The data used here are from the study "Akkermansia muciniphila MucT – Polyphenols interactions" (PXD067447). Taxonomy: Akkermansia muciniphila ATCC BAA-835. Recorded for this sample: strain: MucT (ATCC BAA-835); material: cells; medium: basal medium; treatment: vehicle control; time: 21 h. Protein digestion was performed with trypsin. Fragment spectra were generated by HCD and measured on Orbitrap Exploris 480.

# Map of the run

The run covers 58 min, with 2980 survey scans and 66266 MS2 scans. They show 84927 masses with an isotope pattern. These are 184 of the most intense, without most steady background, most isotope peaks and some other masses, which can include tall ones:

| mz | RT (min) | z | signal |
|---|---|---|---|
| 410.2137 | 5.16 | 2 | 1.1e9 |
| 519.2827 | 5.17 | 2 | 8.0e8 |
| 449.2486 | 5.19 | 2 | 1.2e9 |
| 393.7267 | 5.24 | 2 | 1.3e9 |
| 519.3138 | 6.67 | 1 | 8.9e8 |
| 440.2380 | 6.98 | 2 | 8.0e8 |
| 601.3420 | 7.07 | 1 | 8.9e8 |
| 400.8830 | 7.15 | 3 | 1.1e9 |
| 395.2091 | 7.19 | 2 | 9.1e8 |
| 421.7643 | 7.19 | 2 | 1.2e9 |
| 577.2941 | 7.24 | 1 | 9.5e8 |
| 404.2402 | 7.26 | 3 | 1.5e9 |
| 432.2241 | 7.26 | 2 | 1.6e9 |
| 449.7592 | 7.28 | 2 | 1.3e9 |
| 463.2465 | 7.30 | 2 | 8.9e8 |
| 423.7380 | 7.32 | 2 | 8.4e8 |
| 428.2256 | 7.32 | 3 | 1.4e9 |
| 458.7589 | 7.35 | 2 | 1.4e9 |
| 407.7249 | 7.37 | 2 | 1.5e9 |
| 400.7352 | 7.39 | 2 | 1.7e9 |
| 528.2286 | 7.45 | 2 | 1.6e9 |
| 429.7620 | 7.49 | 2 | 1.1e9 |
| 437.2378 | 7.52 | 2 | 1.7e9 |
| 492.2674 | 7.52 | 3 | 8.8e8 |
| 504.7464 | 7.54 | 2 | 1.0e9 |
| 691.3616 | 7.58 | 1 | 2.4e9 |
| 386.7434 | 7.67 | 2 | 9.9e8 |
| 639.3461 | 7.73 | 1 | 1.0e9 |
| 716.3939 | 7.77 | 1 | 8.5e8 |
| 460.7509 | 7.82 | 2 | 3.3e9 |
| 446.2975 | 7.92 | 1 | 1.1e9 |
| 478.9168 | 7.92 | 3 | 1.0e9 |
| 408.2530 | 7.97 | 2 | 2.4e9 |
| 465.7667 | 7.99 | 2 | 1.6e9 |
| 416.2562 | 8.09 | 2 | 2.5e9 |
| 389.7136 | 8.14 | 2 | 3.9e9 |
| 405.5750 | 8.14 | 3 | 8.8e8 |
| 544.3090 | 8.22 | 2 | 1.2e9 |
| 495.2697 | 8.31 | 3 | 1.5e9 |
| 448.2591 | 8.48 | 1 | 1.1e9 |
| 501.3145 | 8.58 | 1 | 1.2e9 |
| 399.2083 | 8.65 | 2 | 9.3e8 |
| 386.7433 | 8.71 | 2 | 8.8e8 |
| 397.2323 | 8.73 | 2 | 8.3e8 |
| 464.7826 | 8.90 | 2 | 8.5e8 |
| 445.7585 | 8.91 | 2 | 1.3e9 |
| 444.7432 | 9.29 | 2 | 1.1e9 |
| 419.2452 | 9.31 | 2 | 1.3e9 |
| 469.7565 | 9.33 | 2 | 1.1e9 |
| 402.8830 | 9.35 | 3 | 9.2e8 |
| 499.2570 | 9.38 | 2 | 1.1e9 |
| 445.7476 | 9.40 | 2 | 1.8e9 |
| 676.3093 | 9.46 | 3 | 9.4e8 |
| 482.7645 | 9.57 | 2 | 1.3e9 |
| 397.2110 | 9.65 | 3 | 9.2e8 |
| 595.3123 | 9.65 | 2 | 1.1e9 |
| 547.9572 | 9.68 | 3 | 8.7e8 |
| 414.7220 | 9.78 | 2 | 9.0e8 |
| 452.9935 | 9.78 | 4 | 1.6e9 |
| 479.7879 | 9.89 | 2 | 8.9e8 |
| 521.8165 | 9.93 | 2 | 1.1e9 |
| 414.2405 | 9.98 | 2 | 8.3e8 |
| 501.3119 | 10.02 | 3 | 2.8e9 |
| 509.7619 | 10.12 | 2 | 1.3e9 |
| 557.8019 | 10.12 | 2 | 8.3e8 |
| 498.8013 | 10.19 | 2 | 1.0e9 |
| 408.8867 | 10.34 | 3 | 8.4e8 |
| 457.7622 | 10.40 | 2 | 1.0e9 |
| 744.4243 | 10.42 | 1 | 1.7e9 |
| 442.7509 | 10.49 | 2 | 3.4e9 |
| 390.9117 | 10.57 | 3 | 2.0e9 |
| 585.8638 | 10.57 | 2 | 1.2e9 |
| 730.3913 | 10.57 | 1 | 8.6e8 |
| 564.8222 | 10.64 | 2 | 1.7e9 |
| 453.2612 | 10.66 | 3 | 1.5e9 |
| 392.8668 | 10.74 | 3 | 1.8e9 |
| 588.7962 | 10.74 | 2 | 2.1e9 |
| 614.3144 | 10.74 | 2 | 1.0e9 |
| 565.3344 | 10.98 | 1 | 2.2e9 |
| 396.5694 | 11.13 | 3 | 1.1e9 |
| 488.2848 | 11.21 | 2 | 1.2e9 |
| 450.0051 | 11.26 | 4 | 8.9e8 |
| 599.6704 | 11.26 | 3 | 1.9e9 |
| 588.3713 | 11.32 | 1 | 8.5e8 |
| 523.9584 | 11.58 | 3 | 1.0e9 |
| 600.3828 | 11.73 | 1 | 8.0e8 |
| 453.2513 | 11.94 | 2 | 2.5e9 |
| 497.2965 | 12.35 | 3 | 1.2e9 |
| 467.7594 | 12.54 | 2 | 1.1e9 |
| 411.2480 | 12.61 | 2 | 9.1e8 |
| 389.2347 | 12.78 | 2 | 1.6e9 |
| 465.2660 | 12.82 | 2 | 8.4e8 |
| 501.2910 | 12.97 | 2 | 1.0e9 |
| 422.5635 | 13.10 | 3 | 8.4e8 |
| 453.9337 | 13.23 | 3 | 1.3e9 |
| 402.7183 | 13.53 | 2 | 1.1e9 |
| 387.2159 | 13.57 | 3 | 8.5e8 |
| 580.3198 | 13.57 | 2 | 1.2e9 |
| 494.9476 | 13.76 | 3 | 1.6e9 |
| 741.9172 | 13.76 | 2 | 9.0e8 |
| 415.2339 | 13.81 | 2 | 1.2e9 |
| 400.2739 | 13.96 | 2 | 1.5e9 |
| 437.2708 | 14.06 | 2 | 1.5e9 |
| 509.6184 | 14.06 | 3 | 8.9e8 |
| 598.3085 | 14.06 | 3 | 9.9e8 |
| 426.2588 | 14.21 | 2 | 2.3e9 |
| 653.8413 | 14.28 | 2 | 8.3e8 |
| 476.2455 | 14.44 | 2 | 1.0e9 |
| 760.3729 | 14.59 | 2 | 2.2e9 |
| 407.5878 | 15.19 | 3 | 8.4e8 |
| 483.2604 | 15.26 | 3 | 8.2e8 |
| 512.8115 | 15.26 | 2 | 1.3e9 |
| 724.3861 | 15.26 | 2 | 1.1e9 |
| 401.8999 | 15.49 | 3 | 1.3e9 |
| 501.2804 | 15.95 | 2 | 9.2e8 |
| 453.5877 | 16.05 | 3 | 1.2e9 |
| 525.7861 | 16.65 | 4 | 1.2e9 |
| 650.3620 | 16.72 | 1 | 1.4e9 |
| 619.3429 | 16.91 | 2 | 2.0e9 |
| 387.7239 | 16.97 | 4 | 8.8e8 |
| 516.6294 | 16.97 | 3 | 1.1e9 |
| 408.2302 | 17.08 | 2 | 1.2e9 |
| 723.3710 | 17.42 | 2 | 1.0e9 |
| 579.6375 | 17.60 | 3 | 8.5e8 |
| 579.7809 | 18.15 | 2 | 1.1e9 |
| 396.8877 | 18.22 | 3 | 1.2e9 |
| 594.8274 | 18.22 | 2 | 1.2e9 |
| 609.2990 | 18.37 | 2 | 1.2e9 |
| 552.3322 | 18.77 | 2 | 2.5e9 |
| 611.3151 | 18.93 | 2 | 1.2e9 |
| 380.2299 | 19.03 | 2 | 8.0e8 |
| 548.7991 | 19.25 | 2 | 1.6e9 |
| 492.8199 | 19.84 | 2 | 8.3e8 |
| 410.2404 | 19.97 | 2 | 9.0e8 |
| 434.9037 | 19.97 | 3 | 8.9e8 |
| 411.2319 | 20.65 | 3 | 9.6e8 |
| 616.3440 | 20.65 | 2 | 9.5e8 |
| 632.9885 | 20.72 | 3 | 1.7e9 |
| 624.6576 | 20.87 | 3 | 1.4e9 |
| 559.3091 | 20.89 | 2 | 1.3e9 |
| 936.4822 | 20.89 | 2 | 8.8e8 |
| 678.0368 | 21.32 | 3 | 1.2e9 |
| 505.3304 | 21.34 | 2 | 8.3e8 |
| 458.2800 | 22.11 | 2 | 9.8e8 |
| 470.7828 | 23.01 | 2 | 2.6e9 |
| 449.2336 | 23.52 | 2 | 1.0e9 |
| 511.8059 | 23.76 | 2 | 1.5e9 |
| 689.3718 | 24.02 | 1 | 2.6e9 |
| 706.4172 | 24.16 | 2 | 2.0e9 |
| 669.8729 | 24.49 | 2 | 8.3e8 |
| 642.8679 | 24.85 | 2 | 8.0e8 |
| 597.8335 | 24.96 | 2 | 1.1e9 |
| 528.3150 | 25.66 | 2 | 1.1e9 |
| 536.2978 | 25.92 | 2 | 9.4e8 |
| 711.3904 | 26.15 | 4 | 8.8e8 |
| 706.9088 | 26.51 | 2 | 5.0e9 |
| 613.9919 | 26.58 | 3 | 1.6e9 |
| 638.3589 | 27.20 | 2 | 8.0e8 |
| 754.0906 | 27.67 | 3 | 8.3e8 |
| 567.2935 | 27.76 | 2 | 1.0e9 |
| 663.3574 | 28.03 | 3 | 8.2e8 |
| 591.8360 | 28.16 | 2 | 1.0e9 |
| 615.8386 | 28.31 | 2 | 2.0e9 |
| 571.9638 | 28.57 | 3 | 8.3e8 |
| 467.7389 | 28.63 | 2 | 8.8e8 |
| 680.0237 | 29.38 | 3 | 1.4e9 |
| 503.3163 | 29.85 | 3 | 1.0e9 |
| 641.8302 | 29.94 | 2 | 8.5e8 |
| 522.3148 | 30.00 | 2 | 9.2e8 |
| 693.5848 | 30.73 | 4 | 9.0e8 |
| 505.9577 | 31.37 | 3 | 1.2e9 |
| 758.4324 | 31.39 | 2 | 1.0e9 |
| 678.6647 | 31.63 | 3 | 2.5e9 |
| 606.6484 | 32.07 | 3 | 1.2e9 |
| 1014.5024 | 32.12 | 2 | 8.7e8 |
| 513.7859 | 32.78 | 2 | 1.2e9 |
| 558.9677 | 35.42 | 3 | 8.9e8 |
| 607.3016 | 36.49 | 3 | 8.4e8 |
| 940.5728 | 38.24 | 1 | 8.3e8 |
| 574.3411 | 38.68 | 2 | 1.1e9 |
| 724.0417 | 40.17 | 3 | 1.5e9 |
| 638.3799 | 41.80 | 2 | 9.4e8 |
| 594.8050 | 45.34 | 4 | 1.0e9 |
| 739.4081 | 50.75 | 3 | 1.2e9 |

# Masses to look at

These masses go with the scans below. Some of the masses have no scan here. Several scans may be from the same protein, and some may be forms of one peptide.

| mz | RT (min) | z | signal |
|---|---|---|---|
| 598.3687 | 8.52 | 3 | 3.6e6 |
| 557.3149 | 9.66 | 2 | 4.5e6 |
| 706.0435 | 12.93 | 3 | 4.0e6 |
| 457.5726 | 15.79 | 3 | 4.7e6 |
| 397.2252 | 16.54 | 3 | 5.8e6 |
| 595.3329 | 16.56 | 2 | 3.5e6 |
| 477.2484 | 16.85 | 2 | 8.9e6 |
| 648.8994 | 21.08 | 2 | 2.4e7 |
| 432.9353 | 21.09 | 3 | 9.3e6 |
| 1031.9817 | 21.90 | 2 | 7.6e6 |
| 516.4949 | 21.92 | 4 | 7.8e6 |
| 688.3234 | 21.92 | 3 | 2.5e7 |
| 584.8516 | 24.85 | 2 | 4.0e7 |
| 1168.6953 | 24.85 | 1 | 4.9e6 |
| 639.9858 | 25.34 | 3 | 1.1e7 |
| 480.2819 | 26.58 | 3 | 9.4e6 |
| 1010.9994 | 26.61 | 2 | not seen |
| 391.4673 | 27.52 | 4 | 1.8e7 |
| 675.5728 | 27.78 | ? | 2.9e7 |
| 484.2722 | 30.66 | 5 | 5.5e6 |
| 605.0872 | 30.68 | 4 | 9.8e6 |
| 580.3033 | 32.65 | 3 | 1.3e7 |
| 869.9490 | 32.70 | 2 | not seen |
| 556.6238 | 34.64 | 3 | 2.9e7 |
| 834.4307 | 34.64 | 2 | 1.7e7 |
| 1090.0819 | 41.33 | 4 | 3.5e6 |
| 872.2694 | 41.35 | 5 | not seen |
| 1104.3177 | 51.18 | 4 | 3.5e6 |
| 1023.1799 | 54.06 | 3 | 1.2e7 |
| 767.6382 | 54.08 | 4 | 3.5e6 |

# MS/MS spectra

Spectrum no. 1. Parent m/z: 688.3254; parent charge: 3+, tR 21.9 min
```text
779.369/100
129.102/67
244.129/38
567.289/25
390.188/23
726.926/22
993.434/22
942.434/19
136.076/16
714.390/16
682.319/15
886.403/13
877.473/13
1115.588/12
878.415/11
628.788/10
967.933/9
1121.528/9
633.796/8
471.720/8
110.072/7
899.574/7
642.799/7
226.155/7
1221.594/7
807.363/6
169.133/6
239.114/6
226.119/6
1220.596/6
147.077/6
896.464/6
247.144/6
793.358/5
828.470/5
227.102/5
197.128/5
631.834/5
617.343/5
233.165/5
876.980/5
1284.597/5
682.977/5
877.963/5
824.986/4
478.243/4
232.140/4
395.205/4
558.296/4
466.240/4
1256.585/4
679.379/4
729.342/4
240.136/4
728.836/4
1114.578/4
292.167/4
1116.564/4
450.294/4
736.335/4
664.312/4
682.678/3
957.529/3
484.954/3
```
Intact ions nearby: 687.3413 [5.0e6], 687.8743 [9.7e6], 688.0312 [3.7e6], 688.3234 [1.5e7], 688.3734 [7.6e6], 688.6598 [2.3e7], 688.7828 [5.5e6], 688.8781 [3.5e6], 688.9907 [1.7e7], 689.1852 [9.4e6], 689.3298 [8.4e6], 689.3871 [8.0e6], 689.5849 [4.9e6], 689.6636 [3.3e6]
Suggested sequence: KYWEEAADKYPDTAYGR, 99%
Fragment assignments: imm Y = 136.076, y2 = 232.140, internal-DK = 244.129, b2 = 292.167, y7 2+ = 390.188, y3 = 395.205, y4 = 466.240, y8 2+ = 471.720, b3 = 478.243, y5 = 567.289, y11 2+ = 628.788, b10-H2O 2+ = 633.796, b10 2+ = 642.799, y12 2+ = 664.312, y6 = 682.319, y13 2+ = 728.836, y13 2+ isotope = 729.342, b5 = 736.335, y7 = 779.369, y14 2+ = 793.358, b6 = 807.363, b7 = 878.415, y15 2+ = 886.403, y8 = 942.434, y16 2+ = 967.933, b8 = 993.434, b9 = 1121.528, y11 = 1256.585, b10 = 1284.597

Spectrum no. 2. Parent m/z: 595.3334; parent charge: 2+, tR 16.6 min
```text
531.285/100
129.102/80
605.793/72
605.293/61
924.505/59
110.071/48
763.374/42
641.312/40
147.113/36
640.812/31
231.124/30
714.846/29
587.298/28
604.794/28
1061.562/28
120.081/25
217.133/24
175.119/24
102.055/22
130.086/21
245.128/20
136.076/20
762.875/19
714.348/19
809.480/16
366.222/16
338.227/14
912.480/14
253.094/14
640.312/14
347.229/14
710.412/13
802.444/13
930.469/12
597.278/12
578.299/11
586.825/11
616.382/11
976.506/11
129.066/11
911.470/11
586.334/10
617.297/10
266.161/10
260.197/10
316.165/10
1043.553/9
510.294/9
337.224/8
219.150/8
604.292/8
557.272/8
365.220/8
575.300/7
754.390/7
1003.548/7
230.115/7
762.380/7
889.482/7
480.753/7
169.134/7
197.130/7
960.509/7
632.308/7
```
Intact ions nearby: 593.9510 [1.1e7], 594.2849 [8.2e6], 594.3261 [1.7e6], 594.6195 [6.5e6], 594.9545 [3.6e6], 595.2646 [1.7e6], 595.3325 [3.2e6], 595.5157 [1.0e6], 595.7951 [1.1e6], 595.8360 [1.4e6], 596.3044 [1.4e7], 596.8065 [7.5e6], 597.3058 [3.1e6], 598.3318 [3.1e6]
Suggested sequence: KHDVSLYSLK, 99%
Fragment assignments: imm H = 110.071, y1-H2O = 129.102, y1-NH3 = 130.086, imm Y = 136.076, y1 = 147.113, y2 = 260.197, b2 = 266.161, y3 = 347.229, y4 = 510.294, y9 2+ = 531.285, precursor-NH3 2+ = 586.825, y6 = 710.412, y7 = 809.480, y8 = 924.505, b8 = 930.469, b9 = 1043.553, y9 = 1061.562

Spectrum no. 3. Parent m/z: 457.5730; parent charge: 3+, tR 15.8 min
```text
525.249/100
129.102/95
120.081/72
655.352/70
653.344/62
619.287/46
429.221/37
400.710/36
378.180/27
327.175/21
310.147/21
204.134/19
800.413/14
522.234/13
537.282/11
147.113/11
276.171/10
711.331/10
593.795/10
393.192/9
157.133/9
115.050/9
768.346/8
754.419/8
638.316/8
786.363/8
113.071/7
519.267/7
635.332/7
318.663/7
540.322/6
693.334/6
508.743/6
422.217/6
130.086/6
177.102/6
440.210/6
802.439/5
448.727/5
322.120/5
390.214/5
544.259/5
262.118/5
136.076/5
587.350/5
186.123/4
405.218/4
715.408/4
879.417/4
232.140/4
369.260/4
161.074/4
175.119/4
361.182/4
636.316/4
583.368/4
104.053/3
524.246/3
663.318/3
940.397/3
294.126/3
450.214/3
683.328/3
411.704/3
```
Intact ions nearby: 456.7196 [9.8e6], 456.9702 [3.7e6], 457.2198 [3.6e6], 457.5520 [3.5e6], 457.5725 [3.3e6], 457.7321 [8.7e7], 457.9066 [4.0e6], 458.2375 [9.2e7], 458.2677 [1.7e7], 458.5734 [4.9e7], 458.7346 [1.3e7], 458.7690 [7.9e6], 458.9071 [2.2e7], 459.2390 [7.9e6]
Suggested sequence: AIVAHWKEACSR, 90%
Fragment assignments: a2 = 157.133, y1 = 175.119, y7 2+ = 440.210, y8 2+ = 508.743, y9 2+ = 544.259, y10 2+ = 593.795, y6 = 693.334, y7 = 879.417
Probably mixed in: RIVNGDVPESMR, charge 3, m/z 458.24; its peaks: b3 = 369.260, y3 = 393.192, y4 = 522.234, b5 = 540.322, y5 = 619.287, b6 = 655.352, b7 = 754.419

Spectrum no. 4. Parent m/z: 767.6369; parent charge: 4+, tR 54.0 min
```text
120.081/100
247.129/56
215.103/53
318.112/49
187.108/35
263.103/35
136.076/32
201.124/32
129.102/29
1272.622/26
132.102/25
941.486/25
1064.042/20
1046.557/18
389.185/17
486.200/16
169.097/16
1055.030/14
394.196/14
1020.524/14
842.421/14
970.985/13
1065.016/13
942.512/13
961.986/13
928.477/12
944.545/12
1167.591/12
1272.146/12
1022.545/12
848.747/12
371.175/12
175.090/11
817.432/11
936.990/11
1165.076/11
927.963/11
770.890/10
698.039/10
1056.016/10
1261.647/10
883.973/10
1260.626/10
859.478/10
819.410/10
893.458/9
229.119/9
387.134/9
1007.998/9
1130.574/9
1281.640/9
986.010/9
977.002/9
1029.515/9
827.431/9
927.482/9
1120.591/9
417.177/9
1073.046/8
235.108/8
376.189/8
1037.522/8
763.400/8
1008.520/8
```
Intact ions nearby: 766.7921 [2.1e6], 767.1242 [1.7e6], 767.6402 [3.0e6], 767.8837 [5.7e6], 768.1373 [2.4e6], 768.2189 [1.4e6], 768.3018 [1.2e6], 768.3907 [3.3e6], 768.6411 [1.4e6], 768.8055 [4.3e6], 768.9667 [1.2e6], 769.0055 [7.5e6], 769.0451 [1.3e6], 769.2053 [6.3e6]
Suggested sequence: VDCVSVGDLLGHAVQRIHDGESVSSLFDI, 90%
Fragment assignments: imm F = 120.081, y1 = 132.102, a2 = 187.108, internal-SL = 201.124, b2 = 215.103, y2-H2O = 229.119, internal-FD-CO = 235.108, y2 = 247.129, internal-FD = 263.103, b3 = 318.112, y3-H2O = 376.189, a4 = 389.185, y3 = 394.196, b4 = 417.177, b5-H2O = 486.200, y17-H2O 2+ = 927.963, b18-H2O 2+ = 941.486, b25-NH3 2+ = 1272.622

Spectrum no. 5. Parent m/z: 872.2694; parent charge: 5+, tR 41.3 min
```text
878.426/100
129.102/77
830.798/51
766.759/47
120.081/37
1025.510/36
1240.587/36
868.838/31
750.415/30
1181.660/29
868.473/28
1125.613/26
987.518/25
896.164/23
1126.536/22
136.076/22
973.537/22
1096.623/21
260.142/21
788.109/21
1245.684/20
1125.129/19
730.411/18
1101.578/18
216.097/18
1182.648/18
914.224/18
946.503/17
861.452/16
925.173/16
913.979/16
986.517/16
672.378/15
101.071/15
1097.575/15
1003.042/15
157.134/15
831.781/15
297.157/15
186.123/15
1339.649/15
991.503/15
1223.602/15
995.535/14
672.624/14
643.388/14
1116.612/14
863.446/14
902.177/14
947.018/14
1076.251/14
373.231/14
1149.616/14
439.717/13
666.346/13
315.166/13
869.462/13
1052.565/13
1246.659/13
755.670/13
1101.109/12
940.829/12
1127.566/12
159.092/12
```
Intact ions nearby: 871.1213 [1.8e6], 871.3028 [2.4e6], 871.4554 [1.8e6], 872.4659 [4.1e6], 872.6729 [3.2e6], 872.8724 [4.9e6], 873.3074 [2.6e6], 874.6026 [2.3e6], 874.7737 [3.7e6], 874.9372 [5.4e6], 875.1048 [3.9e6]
Suggested sequence: MKIISGTAHRELAERIAQSVGIQLTNVTVNTFPDGESFVK, 90%
Fragment assignments: imm Q = 101.071, imm F = 120.081, y1-H2O = 129.102, internal-QS = 216.097, b2 = 260.142, internal-QSV-H2O = 297.157, internal-QSV = 315.166, b3 = 373.231, y8 2+ = 439.717, y6 = 666.346, b21 3+ = 750.415, b22 3+ = 788.109, b23 3+ = 830.798, b24 3+ = 868.473, y8 = 878.426, b25 3+ = 902.177, y26 3+ = 940.829, y9 = 1025.510, b20 2+ = 1096.623, b21-NH3 2+ = 1116.612, b21 2+ = 1125.129, y10 = 1126.536, b22 2+ = 1181.660, y11 = 1240.587, b23 2+ = 1245.684, y12 = 1339.649

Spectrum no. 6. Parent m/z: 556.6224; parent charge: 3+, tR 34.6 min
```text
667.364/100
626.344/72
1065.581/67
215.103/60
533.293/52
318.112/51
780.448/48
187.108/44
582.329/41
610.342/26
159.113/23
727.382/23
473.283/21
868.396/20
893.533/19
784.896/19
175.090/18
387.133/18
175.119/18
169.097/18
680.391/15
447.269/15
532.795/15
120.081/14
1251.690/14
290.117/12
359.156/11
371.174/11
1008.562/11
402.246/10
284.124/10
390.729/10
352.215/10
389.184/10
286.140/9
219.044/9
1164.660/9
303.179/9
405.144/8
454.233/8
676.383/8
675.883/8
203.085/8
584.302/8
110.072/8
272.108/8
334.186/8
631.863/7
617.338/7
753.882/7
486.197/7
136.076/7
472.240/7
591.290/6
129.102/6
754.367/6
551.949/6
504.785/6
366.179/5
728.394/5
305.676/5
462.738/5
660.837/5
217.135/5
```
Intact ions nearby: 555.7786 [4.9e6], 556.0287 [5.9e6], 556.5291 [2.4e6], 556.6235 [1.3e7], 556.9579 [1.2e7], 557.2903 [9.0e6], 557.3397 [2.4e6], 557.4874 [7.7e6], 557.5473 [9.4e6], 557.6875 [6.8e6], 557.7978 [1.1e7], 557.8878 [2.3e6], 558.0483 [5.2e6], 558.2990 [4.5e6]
Suggested sequence: VDCVSVGDLLGHAVQR, 99%
Fragment assignments: imm H = 110.072, internal-CV-CO = 175.090, y1 = 175.119, a2 = 187.108, internal-CV = 203.085, b2 = 215.103, internal-DC = 219.044, internal-GDL = 286.140, a3 = 290.117, y2 = 303.179, y5 2+ = 305.676, b3 = 318.112, y6 2+ = 334.186, internal-SVGD = 359.156, internal-CVSV = 389.184, y7 2+ = 390.729, y3 = 402.246, internal-DCVS = 405.144, y8 2+ = 447.269, y4 = 473.283, b5-H2O = 486.197, y9 2+ = 504.785, y10 2+ = 533.293, y5 = 610.342, y12-H2O 2+ = 617.338, y12 2+ = 626.344, y6 = 667.364, y13 2+ = 675.883, y13 2+ isotope = 676.383, y14 2+ = 727.382, y7 = 780.448, y15 2+ = 784.896, y8 = 893.533, y9 = 1008.562, y10 = 1065.581, y11 = 1164.660, y12 = 1251.690

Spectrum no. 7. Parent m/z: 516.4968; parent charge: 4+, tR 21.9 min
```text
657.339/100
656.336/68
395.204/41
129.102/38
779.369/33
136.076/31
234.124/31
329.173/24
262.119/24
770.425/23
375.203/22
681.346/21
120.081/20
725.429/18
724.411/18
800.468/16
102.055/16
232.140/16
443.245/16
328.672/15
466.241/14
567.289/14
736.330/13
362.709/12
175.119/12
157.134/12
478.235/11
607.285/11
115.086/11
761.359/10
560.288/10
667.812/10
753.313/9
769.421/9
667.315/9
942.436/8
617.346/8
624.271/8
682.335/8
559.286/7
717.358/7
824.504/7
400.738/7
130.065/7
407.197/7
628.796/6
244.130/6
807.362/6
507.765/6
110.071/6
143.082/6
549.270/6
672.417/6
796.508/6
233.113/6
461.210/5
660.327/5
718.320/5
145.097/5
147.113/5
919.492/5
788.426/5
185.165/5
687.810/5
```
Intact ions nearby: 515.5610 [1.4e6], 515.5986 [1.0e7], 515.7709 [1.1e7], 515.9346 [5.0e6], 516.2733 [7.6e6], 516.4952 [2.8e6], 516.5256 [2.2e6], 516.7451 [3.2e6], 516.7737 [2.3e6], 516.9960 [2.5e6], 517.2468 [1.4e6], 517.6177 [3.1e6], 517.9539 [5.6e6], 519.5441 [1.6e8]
The same neutral mass as scan 1, in a different charge state and at about the same time. Shared peaks include that scan's b6, y2, y3, y4, y5, y7, y8 and y11 2+.
Suggested sequence: KYWEEAADKYPDTAYGR, 99%
Fragment assignments: imm E = 102.055, imm Y = 136.076, y1 = 175.119, y2 = 232.140, y3 = 395.204, y4 = 466.241, y5 = 567.289, b4 = 607.285, y11 2+ = 628.796, b5-H2O = 718.320, b5 = 736.330, y7-H2O = 761.359, y7 = 779.369, b6 = 807.362, y8 = 942.436
Probably mixed in: NFLPPESAR, charge 2, m/z 515.77; its peaks: b2 = 262.119, b3 = 375.203, y5 = 559.286, y6 = 656.336, y7 = 769.421

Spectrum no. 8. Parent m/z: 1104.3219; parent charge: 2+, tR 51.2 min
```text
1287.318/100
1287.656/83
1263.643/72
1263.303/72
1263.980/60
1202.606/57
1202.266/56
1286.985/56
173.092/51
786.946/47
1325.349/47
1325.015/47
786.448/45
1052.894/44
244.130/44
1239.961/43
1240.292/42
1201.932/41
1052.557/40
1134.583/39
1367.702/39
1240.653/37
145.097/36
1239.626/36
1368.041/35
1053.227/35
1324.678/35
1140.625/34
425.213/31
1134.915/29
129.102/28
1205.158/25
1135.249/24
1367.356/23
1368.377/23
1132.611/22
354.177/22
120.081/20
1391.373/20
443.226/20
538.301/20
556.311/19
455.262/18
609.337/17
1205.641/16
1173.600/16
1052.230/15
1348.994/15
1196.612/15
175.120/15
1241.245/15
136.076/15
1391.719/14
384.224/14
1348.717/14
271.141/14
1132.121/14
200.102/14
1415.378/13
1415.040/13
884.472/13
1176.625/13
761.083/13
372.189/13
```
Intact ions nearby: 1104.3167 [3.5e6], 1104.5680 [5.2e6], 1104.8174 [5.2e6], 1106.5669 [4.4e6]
Suggested sequence: none found

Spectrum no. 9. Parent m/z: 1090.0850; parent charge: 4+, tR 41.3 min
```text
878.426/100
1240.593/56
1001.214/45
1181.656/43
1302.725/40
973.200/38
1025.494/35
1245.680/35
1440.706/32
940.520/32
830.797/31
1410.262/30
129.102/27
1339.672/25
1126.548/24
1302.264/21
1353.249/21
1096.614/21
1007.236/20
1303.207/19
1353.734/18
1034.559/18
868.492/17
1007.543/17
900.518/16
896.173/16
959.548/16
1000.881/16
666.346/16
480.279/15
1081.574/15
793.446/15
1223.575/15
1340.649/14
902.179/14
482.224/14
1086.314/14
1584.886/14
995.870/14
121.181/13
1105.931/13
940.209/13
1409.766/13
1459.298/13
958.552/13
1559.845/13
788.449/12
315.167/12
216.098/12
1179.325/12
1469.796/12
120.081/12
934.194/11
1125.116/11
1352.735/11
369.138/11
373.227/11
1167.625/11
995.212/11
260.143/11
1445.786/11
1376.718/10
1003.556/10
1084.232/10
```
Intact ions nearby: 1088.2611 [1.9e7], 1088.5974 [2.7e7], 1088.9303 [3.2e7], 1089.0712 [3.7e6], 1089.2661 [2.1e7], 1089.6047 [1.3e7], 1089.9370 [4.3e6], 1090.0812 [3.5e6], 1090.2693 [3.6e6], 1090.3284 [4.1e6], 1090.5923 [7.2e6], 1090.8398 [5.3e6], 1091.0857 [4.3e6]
Same neutral mass as scan 5, in a different charge state and at about the same time. Shared peaks include scan 5's b24 3+, b25 3+, y6, y8, y9, y10, y11 and y12.
Suggested sequence: MKIISGTAHRELAERIAQSVGIQLTNVTVNTFPDGESFVK, 90%
Fragment assignments: imm F = 120.081, y1-H2O = 129.102, internal-QS = 216.098, b2 = 260.143, internal-QSV = 315.167, b3 = 373.227, y4 = 480.279, y6 = 666.346, b23 3+ = 830.797, b24 3+ = 868.492, y8 = 878.426, b25 3+ = 902.179, b27 3+ = 973.200, b18 2+ = 1003.556, y28 3+ = 1007.543, y9 = 1025.494, b20 2+ = 1096.614, b21 2+ = 1125.116, y10 = 1126.548, y22-H2O 2+ = 1167.625, b22 2+ = 1181.656, y11-NH3 = 1223.575, y11 = 1240.593, b23 2+ = 1245.680, y12 = 1339.672, b25 2+ = 1352.735, b26 2+ = 1409.766, b26 2+ isotope = 1410.262, y13 = 1440.706, b27 2+ = 1459.298

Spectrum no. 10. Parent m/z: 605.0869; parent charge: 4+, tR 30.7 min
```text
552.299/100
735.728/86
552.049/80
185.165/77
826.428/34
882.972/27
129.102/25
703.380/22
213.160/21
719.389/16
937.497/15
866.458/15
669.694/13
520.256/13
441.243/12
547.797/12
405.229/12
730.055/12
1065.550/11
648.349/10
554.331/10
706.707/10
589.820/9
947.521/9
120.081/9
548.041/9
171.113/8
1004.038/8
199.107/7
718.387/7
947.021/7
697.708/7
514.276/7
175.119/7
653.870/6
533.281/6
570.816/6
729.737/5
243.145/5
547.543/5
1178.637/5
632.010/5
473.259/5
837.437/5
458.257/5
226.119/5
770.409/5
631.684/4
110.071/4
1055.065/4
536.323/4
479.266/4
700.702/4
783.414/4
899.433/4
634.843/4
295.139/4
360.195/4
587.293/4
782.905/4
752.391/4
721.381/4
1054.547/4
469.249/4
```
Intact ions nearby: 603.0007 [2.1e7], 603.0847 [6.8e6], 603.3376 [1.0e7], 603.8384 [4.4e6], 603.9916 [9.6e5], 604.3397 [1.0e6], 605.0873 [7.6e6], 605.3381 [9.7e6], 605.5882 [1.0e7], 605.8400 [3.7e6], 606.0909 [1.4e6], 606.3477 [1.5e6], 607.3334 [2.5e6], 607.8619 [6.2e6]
Suggested sequence: LVPTNKISEEKLQAFAKDMVR, 99%
Fragment assignments: imm F = 120.081, internal-PT-CO = 171.113, y1 = 175.119, a2 = 185.165, internal-PT = 199.107, b2 = 213.160, internal-NK = 243.145, y6 2+ = 360.195, y3 = 405.229, internal-PTNK = 441.243, y8 2+ = 469.249, y12 3+ = 479.266, y4 = 520.256, y9 2+ = 533.281, b10-NH3 2+ = 547.797, y19 4+ = 552.049, y19 4+ isotope = 552.299, internal-PTNKI = 554.331, y10 2+ = 589.820, y16 3+ = 631.684, y5 = 648.349, y11 2+ = 653.870, y17 3+ = 669.694, y18 3+ = 703.380, y12 2+ = 718.387, y6 = 719.389, y19 3+ = 735.728, y13 2+ = 782.905, y13 2+ isotope = 783.414, y14 2+ = 826.428, y7 = 866.458, y15 2+ = 882.972, y8 = 937.497, y16 2+ = 947.021, y16 2+ isotope = 947.521, y17 2+ = 1004.038, y18 2+ = 1054.547, y9 = 1065.550, y10 = 1178.637

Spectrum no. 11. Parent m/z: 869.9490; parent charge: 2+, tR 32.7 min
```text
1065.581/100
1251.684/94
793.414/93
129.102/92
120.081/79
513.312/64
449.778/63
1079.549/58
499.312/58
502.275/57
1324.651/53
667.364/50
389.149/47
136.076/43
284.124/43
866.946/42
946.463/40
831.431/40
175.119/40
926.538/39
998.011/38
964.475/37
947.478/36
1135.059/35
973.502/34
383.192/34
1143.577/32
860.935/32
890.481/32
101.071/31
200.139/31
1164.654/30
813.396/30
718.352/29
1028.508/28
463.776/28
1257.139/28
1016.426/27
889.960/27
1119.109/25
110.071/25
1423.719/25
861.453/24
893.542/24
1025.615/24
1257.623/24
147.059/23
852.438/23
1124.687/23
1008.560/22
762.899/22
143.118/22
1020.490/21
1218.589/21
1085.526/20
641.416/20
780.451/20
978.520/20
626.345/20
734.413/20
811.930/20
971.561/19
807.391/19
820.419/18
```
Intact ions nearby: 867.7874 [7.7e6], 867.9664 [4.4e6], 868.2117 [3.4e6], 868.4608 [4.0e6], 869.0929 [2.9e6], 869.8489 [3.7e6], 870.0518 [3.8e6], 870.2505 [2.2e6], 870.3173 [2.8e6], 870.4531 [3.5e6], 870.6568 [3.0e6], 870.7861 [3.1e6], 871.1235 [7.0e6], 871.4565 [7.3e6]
Against scan 6, this peptide measures about 71.04 Da heavier. Recurring here: that scan's y6, y7, y8, y9, y10, y11, y12 and y12 2+. Shifted by that mass, divided by the ion's charge: that scan's b3 to 389.149, y14 2+ to 762.899, y15 2+ to 820.419.
Suggested sequence: VDC(pam)VSVGDLLGHAVQR, 90%
Fragment assignments: imm Q = 101.071, imm H = 110.071, y1 = 175.119, b3 = 389.149, y12 2+ = 626.345, y6 = 667.364, y14 2+ = 762.899, y7 = 780.451, y15 2+ = 820.419, precursor-H2O 2+ = 860.935, y8 = 893.542, y9 = 1008.560, y10 = 1065.581, y11 = 1164.654, y12 = 1251.684

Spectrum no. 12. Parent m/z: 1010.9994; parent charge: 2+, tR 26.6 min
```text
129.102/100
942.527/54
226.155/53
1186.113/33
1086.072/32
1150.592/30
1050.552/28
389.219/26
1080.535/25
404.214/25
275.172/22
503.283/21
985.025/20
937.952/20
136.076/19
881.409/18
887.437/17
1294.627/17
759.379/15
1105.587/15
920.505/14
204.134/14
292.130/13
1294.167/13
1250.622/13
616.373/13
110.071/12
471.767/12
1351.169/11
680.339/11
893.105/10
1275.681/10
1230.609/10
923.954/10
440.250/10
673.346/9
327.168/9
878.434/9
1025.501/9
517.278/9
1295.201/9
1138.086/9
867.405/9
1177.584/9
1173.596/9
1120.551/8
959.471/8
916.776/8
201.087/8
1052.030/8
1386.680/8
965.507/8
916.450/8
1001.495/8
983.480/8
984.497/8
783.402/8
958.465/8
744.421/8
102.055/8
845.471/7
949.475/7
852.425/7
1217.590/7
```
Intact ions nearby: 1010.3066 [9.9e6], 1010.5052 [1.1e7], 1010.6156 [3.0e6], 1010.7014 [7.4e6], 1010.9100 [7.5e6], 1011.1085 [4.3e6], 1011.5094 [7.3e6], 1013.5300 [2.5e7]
Suggested sequence: unidentified

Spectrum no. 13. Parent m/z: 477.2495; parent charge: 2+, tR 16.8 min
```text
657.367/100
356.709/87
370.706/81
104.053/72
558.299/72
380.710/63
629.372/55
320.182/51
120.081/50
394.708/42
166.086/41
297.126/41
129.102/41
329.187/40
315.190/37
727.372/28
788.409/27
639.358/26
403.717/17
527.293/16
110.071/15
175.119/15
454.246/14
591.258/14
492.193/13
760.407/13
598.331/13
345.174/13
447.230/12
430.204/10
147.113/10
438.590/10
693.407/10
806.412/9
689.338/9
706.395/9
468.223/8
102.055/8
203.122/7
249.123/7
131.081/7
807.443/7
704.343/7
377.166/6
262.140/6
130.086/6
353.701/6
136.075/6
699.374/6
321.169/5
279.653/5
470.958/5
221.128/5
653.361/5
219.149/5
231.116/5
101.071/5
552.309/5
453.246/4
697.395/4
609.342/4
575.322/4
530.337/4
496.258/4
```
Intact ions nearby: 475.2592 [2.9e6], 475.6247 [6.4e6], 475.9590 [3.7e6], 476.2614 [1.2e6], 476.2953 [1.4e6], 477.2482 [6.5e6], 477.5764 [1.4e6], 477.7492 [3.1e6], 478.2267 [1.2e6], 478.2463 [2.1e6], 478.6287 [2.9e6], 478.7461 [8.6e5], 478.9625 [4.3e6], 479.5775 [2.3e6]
Suggested sequence: SARDKVMF, 98%
Fragment assignments: imm M = 104.053, imm F = 120.081, a2 = 131.081, y1 = 166.086, internal-VM-CO = 203.122, internal-VM = 231.116, b5 2+ = 279.653, y2 = 297.126, b6-H2O 2+ = 320.182, b6 2+ = 329.187, b7 2+ = 394.708, b4 = 430.204, b5 = 558.299, a6 = 629.372, b6-H2O = 639.358, b6 = 657.367, b7 = 788.409
Probably mixed in: GRVVDAEIVDDDK, charge 3, m/z 477.58; its peaks: y1 = 147.113, y2 = 262.140, y3 = 377.166, y4 = 492.193, b5 = 527.293, y5 = 591.258, b6 = 598.331, y6 = 704.343, b7 = 727.372

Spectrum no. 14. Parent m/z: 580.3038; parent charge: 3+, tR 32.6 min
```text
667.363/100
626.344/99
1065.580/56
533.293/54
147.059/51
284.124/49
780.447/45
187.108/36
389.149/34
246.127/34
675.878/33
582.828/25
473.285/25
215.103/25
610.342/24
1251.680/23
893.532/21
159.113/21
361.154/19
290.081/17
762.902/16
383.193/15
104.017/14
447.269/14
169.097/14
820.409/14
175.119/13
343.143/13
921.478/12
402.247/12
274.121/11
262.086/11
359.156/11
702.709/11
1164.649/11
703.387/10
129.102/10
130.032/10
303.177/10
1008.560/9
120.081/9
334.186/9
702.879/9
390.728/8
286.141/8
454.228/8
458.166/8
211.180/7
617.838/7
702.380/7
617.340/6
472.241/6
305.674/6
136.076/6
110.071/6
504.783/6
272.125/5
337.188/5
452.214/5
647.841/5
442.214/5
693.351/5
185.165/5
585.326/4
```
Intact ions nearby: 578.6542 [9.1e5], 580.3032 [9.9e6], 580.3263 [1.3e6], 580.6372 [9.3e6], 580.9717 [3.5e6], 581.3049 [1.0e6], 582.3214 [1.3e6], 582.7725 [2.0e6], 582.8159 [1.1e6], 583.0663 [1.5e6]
The same neutral mass as scan 11, at another charge and at about the same time. Shared peaks include scan 11's y8, y9, y10, y11, y12, y12 2+, y14 2+ and y15 2+.
Suggested sequence: VDC(pam)VSVGDLLGHAVQR, 90%
Fragment assignments: imm H = 110.071, y1 = 175.119, a2 = 187.108, b2 = 215.103, internal-C(pam)V-CO = 246.127, internal-DC(pam)-CO = 262.086, internal-VGD = 272.125, internal-C(pam)V = 274.121, internal-GDL = 286.141, internal-DC(pam) = 290.081, y2 = 303.177, y5 2+ = 305.674, y6 2+ = 334.186, internal-SVGD = 359.156, a3 = 361.154, b3 = 389.149, y7 2+ = 390.728, y3 = 402.247, y8 2+ = 447.269, y4 = 473.285, y9 2+ = 504.783, y10 2+ = 533.293, y11 2+ = 582.828, y5 = 610.342, y12-H2O 2+ = 617.340, y12-H2O 2+ isotope = 617.838, y12 2+ = 626.344, y6 = 667.363, y13 2+ = 675.878, y14 2+ = 762.902, y7 = 780.447, y15 2+ = 820.409, y8 = 893.532, y9 = 1008.560, y10 = 1065.580, y11 = 1164.649, y12 = 1251.680

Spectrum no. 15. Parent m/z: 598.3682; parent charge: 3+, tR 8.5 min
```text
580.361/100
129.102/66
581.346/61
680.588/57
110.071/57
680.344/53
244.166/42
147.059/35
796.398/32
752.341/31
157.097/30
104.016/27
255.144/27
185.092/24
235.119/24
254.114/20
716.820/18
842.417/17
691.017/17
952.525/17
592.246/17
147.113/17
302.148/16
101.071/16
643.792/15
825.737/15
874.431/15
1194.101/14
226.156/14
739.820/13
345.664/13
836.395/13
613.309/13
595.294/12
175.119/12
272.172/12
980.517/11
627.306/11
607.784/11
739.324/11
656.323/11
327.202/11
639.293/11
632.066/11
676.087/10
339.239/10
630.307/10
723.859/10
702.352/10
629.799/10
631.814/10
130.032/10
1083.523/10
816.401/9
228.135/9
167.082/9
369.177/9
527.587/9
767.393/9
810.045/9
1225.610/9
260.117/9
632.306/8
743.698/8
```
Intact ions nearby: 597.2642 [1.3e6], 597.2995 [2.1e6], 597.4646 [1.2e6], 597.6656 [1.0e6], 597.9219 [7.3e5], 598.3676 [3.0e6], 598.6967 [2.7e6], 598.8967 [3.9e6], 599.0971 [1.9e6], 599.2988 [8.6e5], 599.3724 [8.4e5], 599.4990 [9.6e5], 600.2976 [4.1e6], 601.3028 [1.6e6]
Suggested sequence: unknown

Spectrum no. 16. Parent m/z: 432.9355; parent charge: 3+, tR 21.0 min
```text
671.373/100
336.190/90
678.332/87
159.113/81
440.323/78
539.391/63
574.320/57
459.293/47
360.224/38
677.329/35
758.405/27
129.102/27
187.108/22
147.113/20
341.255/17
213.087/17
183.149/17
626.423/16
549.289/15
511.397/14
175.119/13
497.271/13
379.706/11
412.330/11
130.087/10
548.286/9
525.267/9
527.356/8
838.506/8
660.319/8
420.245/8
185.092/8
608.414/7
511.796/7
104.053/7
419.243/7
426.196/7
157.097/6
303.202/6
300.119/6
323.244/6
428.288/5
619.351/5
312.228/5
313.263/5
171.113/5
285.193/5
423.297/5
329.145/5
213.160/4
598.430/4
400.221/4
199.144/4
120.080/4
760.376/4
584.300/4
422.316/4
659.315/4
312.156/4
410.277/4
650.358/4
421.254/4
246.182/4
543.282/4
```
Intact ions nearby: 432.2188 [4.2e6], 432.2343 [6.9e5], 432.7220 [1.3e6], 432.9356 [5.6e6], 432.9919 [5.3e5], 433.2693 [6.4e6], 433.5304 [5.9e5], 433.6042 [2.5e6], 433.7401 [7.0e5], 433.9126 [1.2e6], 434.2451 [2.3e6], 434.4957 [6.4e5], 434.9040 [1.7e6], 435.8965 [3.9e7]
Suggested sequence: KLVVVSPDVGGVK, 99%
Fragment assignments: y1-H2O = 129.102, y1-NH3 = 130.087, y1 = 147.113, internal-VG = 157.097, internal-VS-CO = 159.113, internal-SP = 185.092, internal-VS = 187.108, internal-VV = 199.144, internal-PD = 213.087, internal-LV = 213.160, y2 = 246.182, y3-H2O = 285.193, internal-SPD = 300.119, y3 = 303.202, internal-PDV = 312.156, internal-LVV = 312.228, a3 = 313.263, b3-H2O = 323.244, internal-DVGG = 329.145, y7 2+ = 336.190, b3 = 341.255, y4 = 360.224, y8 2+ = 379.706, a4 = 412.330, b4-H2O = 422.316, b4-NH3 = 423.297, internal-PDVGG = 426.196, b4 = 440.323, y5 = 459.293, a5 = 511.397, internal-PDVGGV = 525.267, b5 = 539.391, y6 = 574.320, a6 = 598.430, b6-H2O = 608.414, b6 = 626.423, y7 = 671.373, y8 = 758.405, b8 = 838.506

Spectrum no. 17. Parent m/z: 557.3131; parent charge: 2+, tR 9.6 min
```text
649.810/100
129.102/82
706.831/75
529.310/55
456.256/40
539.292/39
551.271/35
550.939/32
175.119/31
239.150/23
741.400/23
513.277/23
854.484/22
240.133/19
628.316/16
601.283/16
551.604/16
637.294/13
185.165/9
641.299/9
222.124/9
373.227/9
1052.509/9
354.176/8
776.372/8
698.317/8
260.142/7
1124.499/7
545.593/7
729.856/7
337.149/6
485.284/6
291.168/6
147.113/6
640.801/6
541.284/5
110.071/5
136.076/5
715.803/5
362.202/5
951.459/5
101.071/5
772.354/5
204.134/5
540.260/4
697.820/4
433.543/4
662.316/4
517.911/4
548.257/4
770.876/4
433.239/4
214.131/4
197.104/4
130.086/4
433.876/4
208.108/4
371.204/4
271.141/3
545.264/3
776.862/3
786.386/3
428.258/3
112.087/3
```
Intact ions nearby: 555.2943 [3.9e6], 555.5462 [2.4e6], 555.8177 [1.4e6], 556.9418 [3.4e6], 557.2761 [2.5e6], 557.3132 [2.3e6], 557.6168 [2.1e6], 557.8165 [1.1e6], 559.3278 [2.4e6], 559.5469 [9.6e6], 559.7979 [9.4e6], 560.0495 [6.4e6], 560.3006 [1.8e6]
Suggested sequence: MKIISGTAHR, 90%
Fragment assignments: imm H = 110.071, imm R-NH3 = 112.087, y1 = 175.119, b2 = 260.142, y7-H2O 2+ = 362.202, y7 2+ = 371.204, b3 = 373.227, y5 = 541.284, y6 = 628.316, y7 = 741.400, y8 = 854.484

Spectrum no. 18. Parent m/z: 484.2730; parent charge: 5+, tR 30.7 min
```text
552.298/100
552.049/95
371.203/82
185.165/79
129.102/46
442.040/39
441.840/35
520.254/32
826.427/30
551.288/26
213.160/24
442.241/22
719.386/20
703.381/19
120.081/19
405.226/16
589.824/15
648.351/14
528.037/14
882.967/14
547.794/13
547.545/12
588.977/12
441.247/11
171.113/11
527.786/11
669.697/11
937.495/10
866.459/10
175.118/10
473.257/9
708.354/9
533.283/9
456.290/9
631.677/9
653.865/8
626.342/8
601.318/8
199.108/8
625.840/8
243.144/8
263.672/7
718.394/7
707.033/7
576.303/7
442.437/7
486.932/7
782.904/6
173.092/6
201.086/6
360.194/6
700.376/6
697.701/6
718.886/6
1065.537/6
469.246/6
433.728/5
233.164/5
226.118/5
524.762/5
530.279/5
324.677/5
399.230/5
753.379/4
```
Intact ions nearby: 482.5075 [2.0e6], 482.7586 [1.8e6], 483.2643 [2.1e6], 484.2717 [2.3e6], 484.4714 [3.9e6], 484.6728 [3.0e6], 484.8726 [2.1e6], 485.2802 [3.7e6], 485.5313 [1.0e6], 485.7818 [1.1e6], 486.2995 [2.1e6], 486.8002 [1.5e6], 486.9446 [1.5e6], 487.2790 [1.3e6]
Same neutral mass as scan 10, in a different charge state and at about the same time. Shared peaks include that scan's y11 2+, y12 2+, y13 2+, y14 2+, y15 2+, y16 3+, y17 3+ and y18 3+.
Suggested sequence: LVPTNKISEEKLQAFAKDMVR, 99%
Fragment assignments: imm F = 120.081, internal-PT-CO = 171.113, y1 = 175.118, a2 = 185.165, internal-PT = 199.108, b2 = 213.160, internal-NK = 243.144, y5 2+ = 324.677, y6 2+ = 360.194, y3 = 405.226, y7 2+ = 433.728, internal-PTNK = 441.247, y19 5+ = 441.840, y19 5+ isotope = 442.040, y19 5+ 2nd isotope = 442.241, y8 2+ = 469.246, y4 = 520.254, y9-NH3 2+ = 524.762, y9 2+ = 533.283, b10-NH3 2+ = 547.794, y14 3+ = 551.288, y15 3+ = 588.977, y10 2+ = 589.824, y16 3+ = 631.677, y5 = 648.351, y11 2+ = 653.865, y17 3+ = 669.697, y18 3+ = 703.381, y12 2+ = 718.394, y6 = 719.386, y13 2+ = 782.904, y14 2+ = 826.427, y7 = 866.459, y15 2+ = 882.967, y8 = 937.495, y9 = 1065.537

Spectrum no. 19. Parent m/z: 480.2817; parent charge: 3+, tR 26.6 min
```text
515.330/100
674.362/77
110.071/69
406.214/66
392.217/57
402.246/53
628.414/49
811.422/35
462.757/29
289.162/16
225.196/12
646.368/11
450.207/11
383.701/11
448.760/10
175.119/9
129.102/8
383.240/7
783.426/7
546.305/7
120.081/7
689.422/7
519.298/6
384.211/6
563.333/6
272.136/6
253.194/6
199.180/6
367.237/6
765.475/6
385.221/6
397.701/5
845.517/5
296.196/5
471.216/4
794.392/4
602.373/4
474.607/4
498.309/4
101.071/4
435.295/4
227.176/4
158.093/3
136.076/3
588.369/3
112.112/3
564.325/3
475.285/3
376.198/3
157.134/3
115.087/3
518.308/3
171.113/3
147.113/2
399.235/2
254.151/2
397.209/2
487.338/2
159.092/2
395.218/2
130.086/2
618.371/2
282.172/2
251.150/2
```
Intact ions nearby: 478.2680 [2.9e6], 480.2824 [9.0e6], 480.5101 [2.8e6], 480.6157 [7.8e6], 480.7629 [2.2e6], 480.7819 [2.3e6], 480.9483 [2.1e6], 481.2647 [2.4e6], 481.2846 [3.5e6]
Suggested sequence: LREFQHLLLGGR, 99%
Fragment assignments: imm Q = 101.071, imm H = 110.071, imm F = 120.081, y1-NH3 = 158.093, internal-LG = 171.113, y1 = 175.119, internal-LL-CO = 199.180, internal-LL = 227.176, internal-HL = 251.150, y3-NH3 = 272.136, y3 = 289.162, y7 2+ = 383.240, y4-NH3 = 385.221, b6-H2O 2+ = 397.209, b6-NH3 2+ = 397.701, b3 = 399.235, y4 = 402.246, b6 2+ = 406.214, b7 2+ = 462.757, precursor-NH3 3+ = 474.607, y5-NH3 = 498.309, y5 = 515.330, a4 = 518.308, b8 2+ = 519.298, b4 = 546.305, y6 = 628.414, a5 = 646.368, b5 = 674.362, y7 = 765.475, a6 = 783.426, b6-NH3 = 794.392, b6 = 811.422

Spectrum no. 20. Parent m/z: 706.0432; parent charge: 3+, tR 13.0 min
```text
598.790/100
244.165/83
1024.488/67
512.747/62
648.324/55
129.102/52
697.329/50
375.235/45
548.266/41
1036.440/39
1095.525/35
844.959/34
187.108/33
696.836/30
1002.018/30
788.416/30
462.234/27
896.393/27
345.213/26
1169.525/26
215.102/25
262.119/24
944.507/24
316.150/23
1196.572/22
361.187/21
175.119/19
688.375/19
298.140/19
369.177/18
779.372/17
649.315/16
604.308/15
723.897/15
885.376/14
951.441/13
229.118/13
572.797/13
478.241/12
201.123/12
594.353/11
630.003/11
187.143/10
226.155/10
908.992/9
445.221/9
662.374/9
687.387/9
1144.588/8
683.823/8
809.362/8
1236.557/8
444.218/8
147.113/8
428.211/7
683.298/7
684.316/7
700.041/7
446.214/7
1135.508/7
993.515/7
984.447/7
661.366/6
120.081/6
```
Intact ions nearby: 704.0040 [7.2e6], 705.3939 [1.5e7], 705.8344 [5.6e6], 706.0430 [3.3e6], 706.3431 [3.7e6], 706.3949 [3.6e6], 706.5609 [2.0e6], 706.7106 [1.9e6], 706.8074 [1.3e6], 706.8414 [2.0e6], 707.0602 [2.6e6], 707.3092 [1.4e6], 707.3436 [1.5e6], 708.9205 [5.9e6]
Suggested sequence: unassigned

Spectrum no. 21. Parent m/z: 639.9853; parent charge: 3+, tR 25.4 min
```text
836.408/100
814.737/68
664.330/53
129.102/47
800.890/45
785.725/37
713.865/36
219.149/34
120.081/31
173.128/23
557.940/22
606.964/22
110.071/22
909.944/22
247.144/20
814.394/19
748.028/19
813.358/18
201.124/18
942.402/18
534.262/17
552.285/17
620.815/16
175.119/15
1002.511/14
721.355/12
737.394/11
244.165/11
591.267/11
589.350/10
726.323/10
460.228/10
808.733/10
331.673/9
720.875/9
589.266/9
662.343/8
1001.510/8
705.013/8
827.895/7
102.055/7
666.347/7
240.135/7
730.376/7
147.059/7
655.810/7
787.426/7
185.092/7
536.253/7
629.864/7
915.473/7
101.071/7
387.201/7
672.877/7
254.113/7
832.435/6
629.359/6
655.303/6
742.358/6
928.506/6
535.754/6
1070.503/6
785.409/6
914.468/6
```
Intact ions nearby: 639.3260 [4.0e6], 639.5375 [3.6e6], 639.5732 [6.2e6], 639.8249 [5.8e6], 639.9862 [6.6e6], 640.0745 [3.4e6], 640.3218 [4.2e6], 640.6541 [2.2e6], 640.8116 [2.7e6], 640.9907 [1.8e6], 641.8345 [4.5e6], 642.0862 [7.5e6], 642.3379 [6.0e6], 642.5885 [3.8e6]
Suggested sequence: VFAC(pam)VSHGVLGDMARER, 90%
Fragment assignments: imm E = 102.055, imm H = 110.071, imm F = 120.081, y1 = 175.119, a2 = 219.149, b2 = 247.144, y5 2+ = 331.673, y14 3+ = 534.262, y10 2+ = 552.285, y15 3+ = 557.940, y16 3+ = 606.964, y11 2+ = 620.815, y5 = 662.343, y12 2+ = 664.330, y13 2+ = 713.865, y14 2+ = 800.890, y15-NH3 2+ = 827.895, y15 2+ = 836.408, y16 2+ = 909.944

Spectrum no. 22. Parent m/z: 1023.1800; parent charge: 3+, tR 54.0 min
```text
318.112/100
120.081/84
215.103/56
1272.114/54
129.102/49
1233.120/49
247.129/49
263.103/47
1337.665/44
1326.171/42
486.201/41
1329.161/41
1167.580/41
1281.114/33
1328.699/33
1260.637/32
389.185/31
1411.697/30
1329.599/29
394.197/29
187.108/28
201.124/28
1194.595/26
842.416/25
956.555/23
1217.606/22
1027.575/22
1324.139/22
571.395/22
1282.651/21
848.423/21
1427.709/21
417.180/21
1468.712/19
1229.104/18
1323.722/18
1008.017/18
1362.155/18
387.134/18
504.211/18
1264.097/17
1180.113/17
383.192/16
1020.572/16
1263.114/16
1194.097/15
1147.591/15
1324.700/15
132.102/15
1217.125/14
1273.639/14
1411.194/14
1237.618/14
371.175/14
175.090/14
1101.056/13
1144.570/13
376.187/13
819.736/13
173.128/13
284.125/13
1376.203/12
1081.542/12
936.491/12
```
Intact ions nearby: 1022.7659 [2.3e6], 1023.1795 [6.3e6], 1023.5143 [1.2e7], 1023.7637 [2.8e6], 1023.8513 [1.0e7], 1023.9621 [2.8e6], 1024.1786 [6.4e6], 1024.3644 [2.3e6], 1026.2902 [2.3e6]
The same neutral mass as scan 4, at another charge and at about the same time. Shared peaks include scan 4's b2, b3, b4, y1, y2 and y3.
Suggested sequence: VDCVSVGDLLGHAVQRIHDGESVSSLFDI, 99%
Fragment assignments: imm F = 120.081, y1 = 132.102, internal-SL-CO = 173.128, a2 = 187.108, internal-SL = 201.124, b2 = 215.103, y2 = 247.129, internal-FD = 263.103, b3 = 318.112, y3-H2O = 376.187, a4 = 389.185, y3 = 394.197, b4 = 417.180, b5-H2O = 486.201, b5 = 504.211, b19 2+ = 1008.017, y20-H2O 2+ = 1081.542, b21 2+ = 1101.056, b22 2+ = 1144.570, b23 2+ = 1194.097, b23 2+ isotope = 1194.595, b24-NH3 2+ = 1229.104, y23 2+ = 1233.120, b24 2+ = 1237.618, b25-H2O 2+ = 1272.114, y24-H2O 2+ = 1273.639, b25 2+ = 1281.114, y24 2+ = 1282.651, y25 2+ = 1326.171, b26-NH3 2+ = 1329.161, b26 2+ = 1337.665, b27 2+ = 1411.194, b27 2+ isotope = 1411.697, b28 2+ = 1468.712

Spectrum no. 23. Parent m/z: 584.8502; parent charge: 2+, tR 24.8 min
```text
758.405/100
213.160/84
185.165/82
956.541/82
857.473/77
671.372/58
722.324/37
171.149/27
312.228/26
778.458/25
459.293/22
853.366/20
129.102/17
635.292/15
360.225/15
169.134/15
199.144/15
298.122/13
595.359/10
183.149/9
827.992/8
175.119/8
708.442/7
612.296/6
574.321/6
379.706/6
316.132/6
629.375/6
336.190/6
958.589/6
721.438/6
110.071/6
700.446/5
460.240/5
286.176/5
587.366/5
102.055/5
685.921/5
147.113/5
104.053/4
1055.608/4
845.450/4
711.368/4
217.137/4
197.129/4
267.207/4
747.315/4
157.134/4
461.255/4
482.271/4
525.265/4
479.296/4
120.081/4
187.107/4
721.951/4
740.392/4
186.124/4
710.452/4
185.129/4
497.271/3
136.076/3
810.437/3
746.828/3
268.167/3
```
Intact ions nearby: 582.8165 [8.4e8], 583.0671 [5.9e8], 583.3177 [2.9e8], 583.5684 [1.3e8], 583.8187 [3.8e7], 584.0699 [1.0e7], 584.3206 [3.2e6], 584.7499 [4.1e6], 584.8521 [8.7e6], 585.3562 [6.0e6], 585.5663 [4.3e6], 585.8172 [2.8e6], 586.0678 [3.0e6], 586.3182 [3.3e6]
Relative to scan 16, the neutral mass is about 128.10 Da lighter. Recurring here: that scan's y1, y4, y5, y6, y7, y7 2+, y8 and y8 2+. Shifted by that mass: that scan's b3 to 213.160 (b2 here), b4 to 312.228 (b3 here).
Suggested sequence: LVVVSPDVGGVK, 99%
Fragment assignments: y1-H2O = 129.102, y1 = 147.113, internal-VV-CO = 171.149, a2 = 185.165, internal-VS = 187.107, internal-VV = 199.144, b2 = 213.160, y3-NH3 = 286.176, b3 = 312.228, y7 2+ = 336.190, y4 = 360.225, y8 2+ = 379.706, y5 = 459.293, internal-PDVGGV = 525.265, y6 = 574.321, y7 = 671.372, y8-H2O = 740.392, y8 = 758.405, y9 = 857.473, y10 = 956.541, y11 = 1055.608

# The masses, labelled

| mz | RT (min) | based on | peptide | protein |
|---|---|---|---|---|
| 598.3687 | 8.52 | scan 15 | unassigned | - |
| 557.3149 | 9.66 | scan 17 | MKIISGTAHR | prs |
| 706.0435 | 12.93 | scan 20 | unassigned | - |
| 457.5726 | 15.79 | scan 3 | AIVAHWKEACSR | SAM-dependent methyltransferase (B2UPT1) |
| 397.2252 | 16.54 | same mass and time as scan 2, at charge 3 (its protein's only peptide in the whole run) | KHDVSLYSLK | Glycosyl transferase group 1 (B2UPC2) (rests on one peptide) |
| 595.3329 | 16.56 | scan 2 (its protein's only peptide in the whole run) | KHDVSLYSLK | Glycosyl transferase group 1 (B2UPC2) (rests on one peptide) |
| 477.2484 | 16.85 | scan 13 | SARDKVMF | Tetratricopeptide repeat protein (B2UMK6) |
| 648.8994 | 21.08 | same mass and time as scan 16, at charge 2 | KLVVVSPDVGGVK | prs |
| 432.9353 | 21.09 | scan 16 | KLVVVSPDVGGVK | prs |
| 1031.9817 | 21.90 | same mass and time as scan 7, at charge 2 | KYWEEAADKYPDTAYGR | Tetratricopeptide repeat protein (B2UMK6) |
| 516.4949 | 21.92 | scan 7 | KYWEEAADKYPDTAYGR | Tetratricopeptide repeat protein (B2UMK6) |
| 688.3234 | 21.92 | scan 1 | KYWEEAADKYPDTAYGR | Tetratricopeptide repeat protein (B2UMK6) |
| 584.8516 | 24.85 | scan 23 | LVVVSPDVGGVK | prs |
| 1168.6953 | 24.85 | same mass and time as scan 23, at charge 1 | LVVVSPDVGGVK | prs |
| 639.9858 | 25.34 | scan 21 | VFAC(pam)VSHGVLGDMARER | prs |
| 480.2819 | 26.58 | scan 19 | LREFQHLLLGGR | SAM-dependent methyltransferase (B2UPT1) |
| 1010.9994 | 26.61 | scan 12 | unassigned | - |
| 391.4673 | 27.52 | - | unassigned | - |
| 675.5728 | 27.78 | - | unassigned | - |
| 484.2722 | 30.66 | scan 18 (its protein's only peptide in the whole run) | LVPTNKISEEKLQAFAKDMVR | Putative substrate-binding protein of aliphatic sulfonate ABC transporter (B2URN6) (rests on one peptide) |
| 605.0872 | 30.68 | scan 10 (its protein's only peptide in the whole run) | LVPTNKISEEKLQAFAKDMVR | Putative substrate-binding protein of aliphatic sulfonate ABC transporter (B2URN6) (rests on one peptide) |
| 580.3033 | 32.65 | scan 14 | VDC(pam)VSVGDLLGHAVQR | prs |
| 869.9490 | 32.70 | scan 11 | VDC(pam)VSVGDLLGHAVQR | prs |
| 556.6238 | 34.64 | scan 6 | VDCVSVGDLLGHAVQR | prs |
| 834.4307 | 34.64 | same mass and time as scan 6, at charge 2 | VDCVSVGDLLGHAVQR | prs |
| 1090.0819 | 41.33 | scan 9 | MKIISGTAHRELAERIAQSVGIQLTNVTVNTFPDGESFVK | prs |
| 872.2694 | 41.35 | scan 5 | MKIISGTAHRELAERIAQSVGIQLTNVTVNTFPDGESFVK | prs |
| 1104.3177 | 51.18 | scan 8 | unassigned | - |
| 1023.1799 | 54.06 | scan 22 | VDCVSVGDLLGHAVQRIHDGESVSSLFDI | prs |
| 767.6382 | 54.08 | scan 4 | VDCVSVGDLLGHAVQRIHDGESVSSLFDI | prs |

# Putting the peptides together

- Scans 1, 7 and 13: 2 peptides of Tetratricopeptide repeat protein (Amuc_1744, B2UMK6). These scans cover residues 174-198 of its 198 residues.
- Scans 3 and 19: 2 peptides of SAM-dependent methyltransferase (Amuc_2151, B2UPT1). These scans cover residues 59-70 and 114-125 of its 340 residues.
- Scans 4, 5, 6, 9, 11, 14, 16, 17, 21, 22 and 23: 7 peptides of Ribose-phosphate pyrophosphokinase (prs, B2UL20). These scans cover residues 1-40, 162-174, 242-258 and 281-309 of its 309 residues.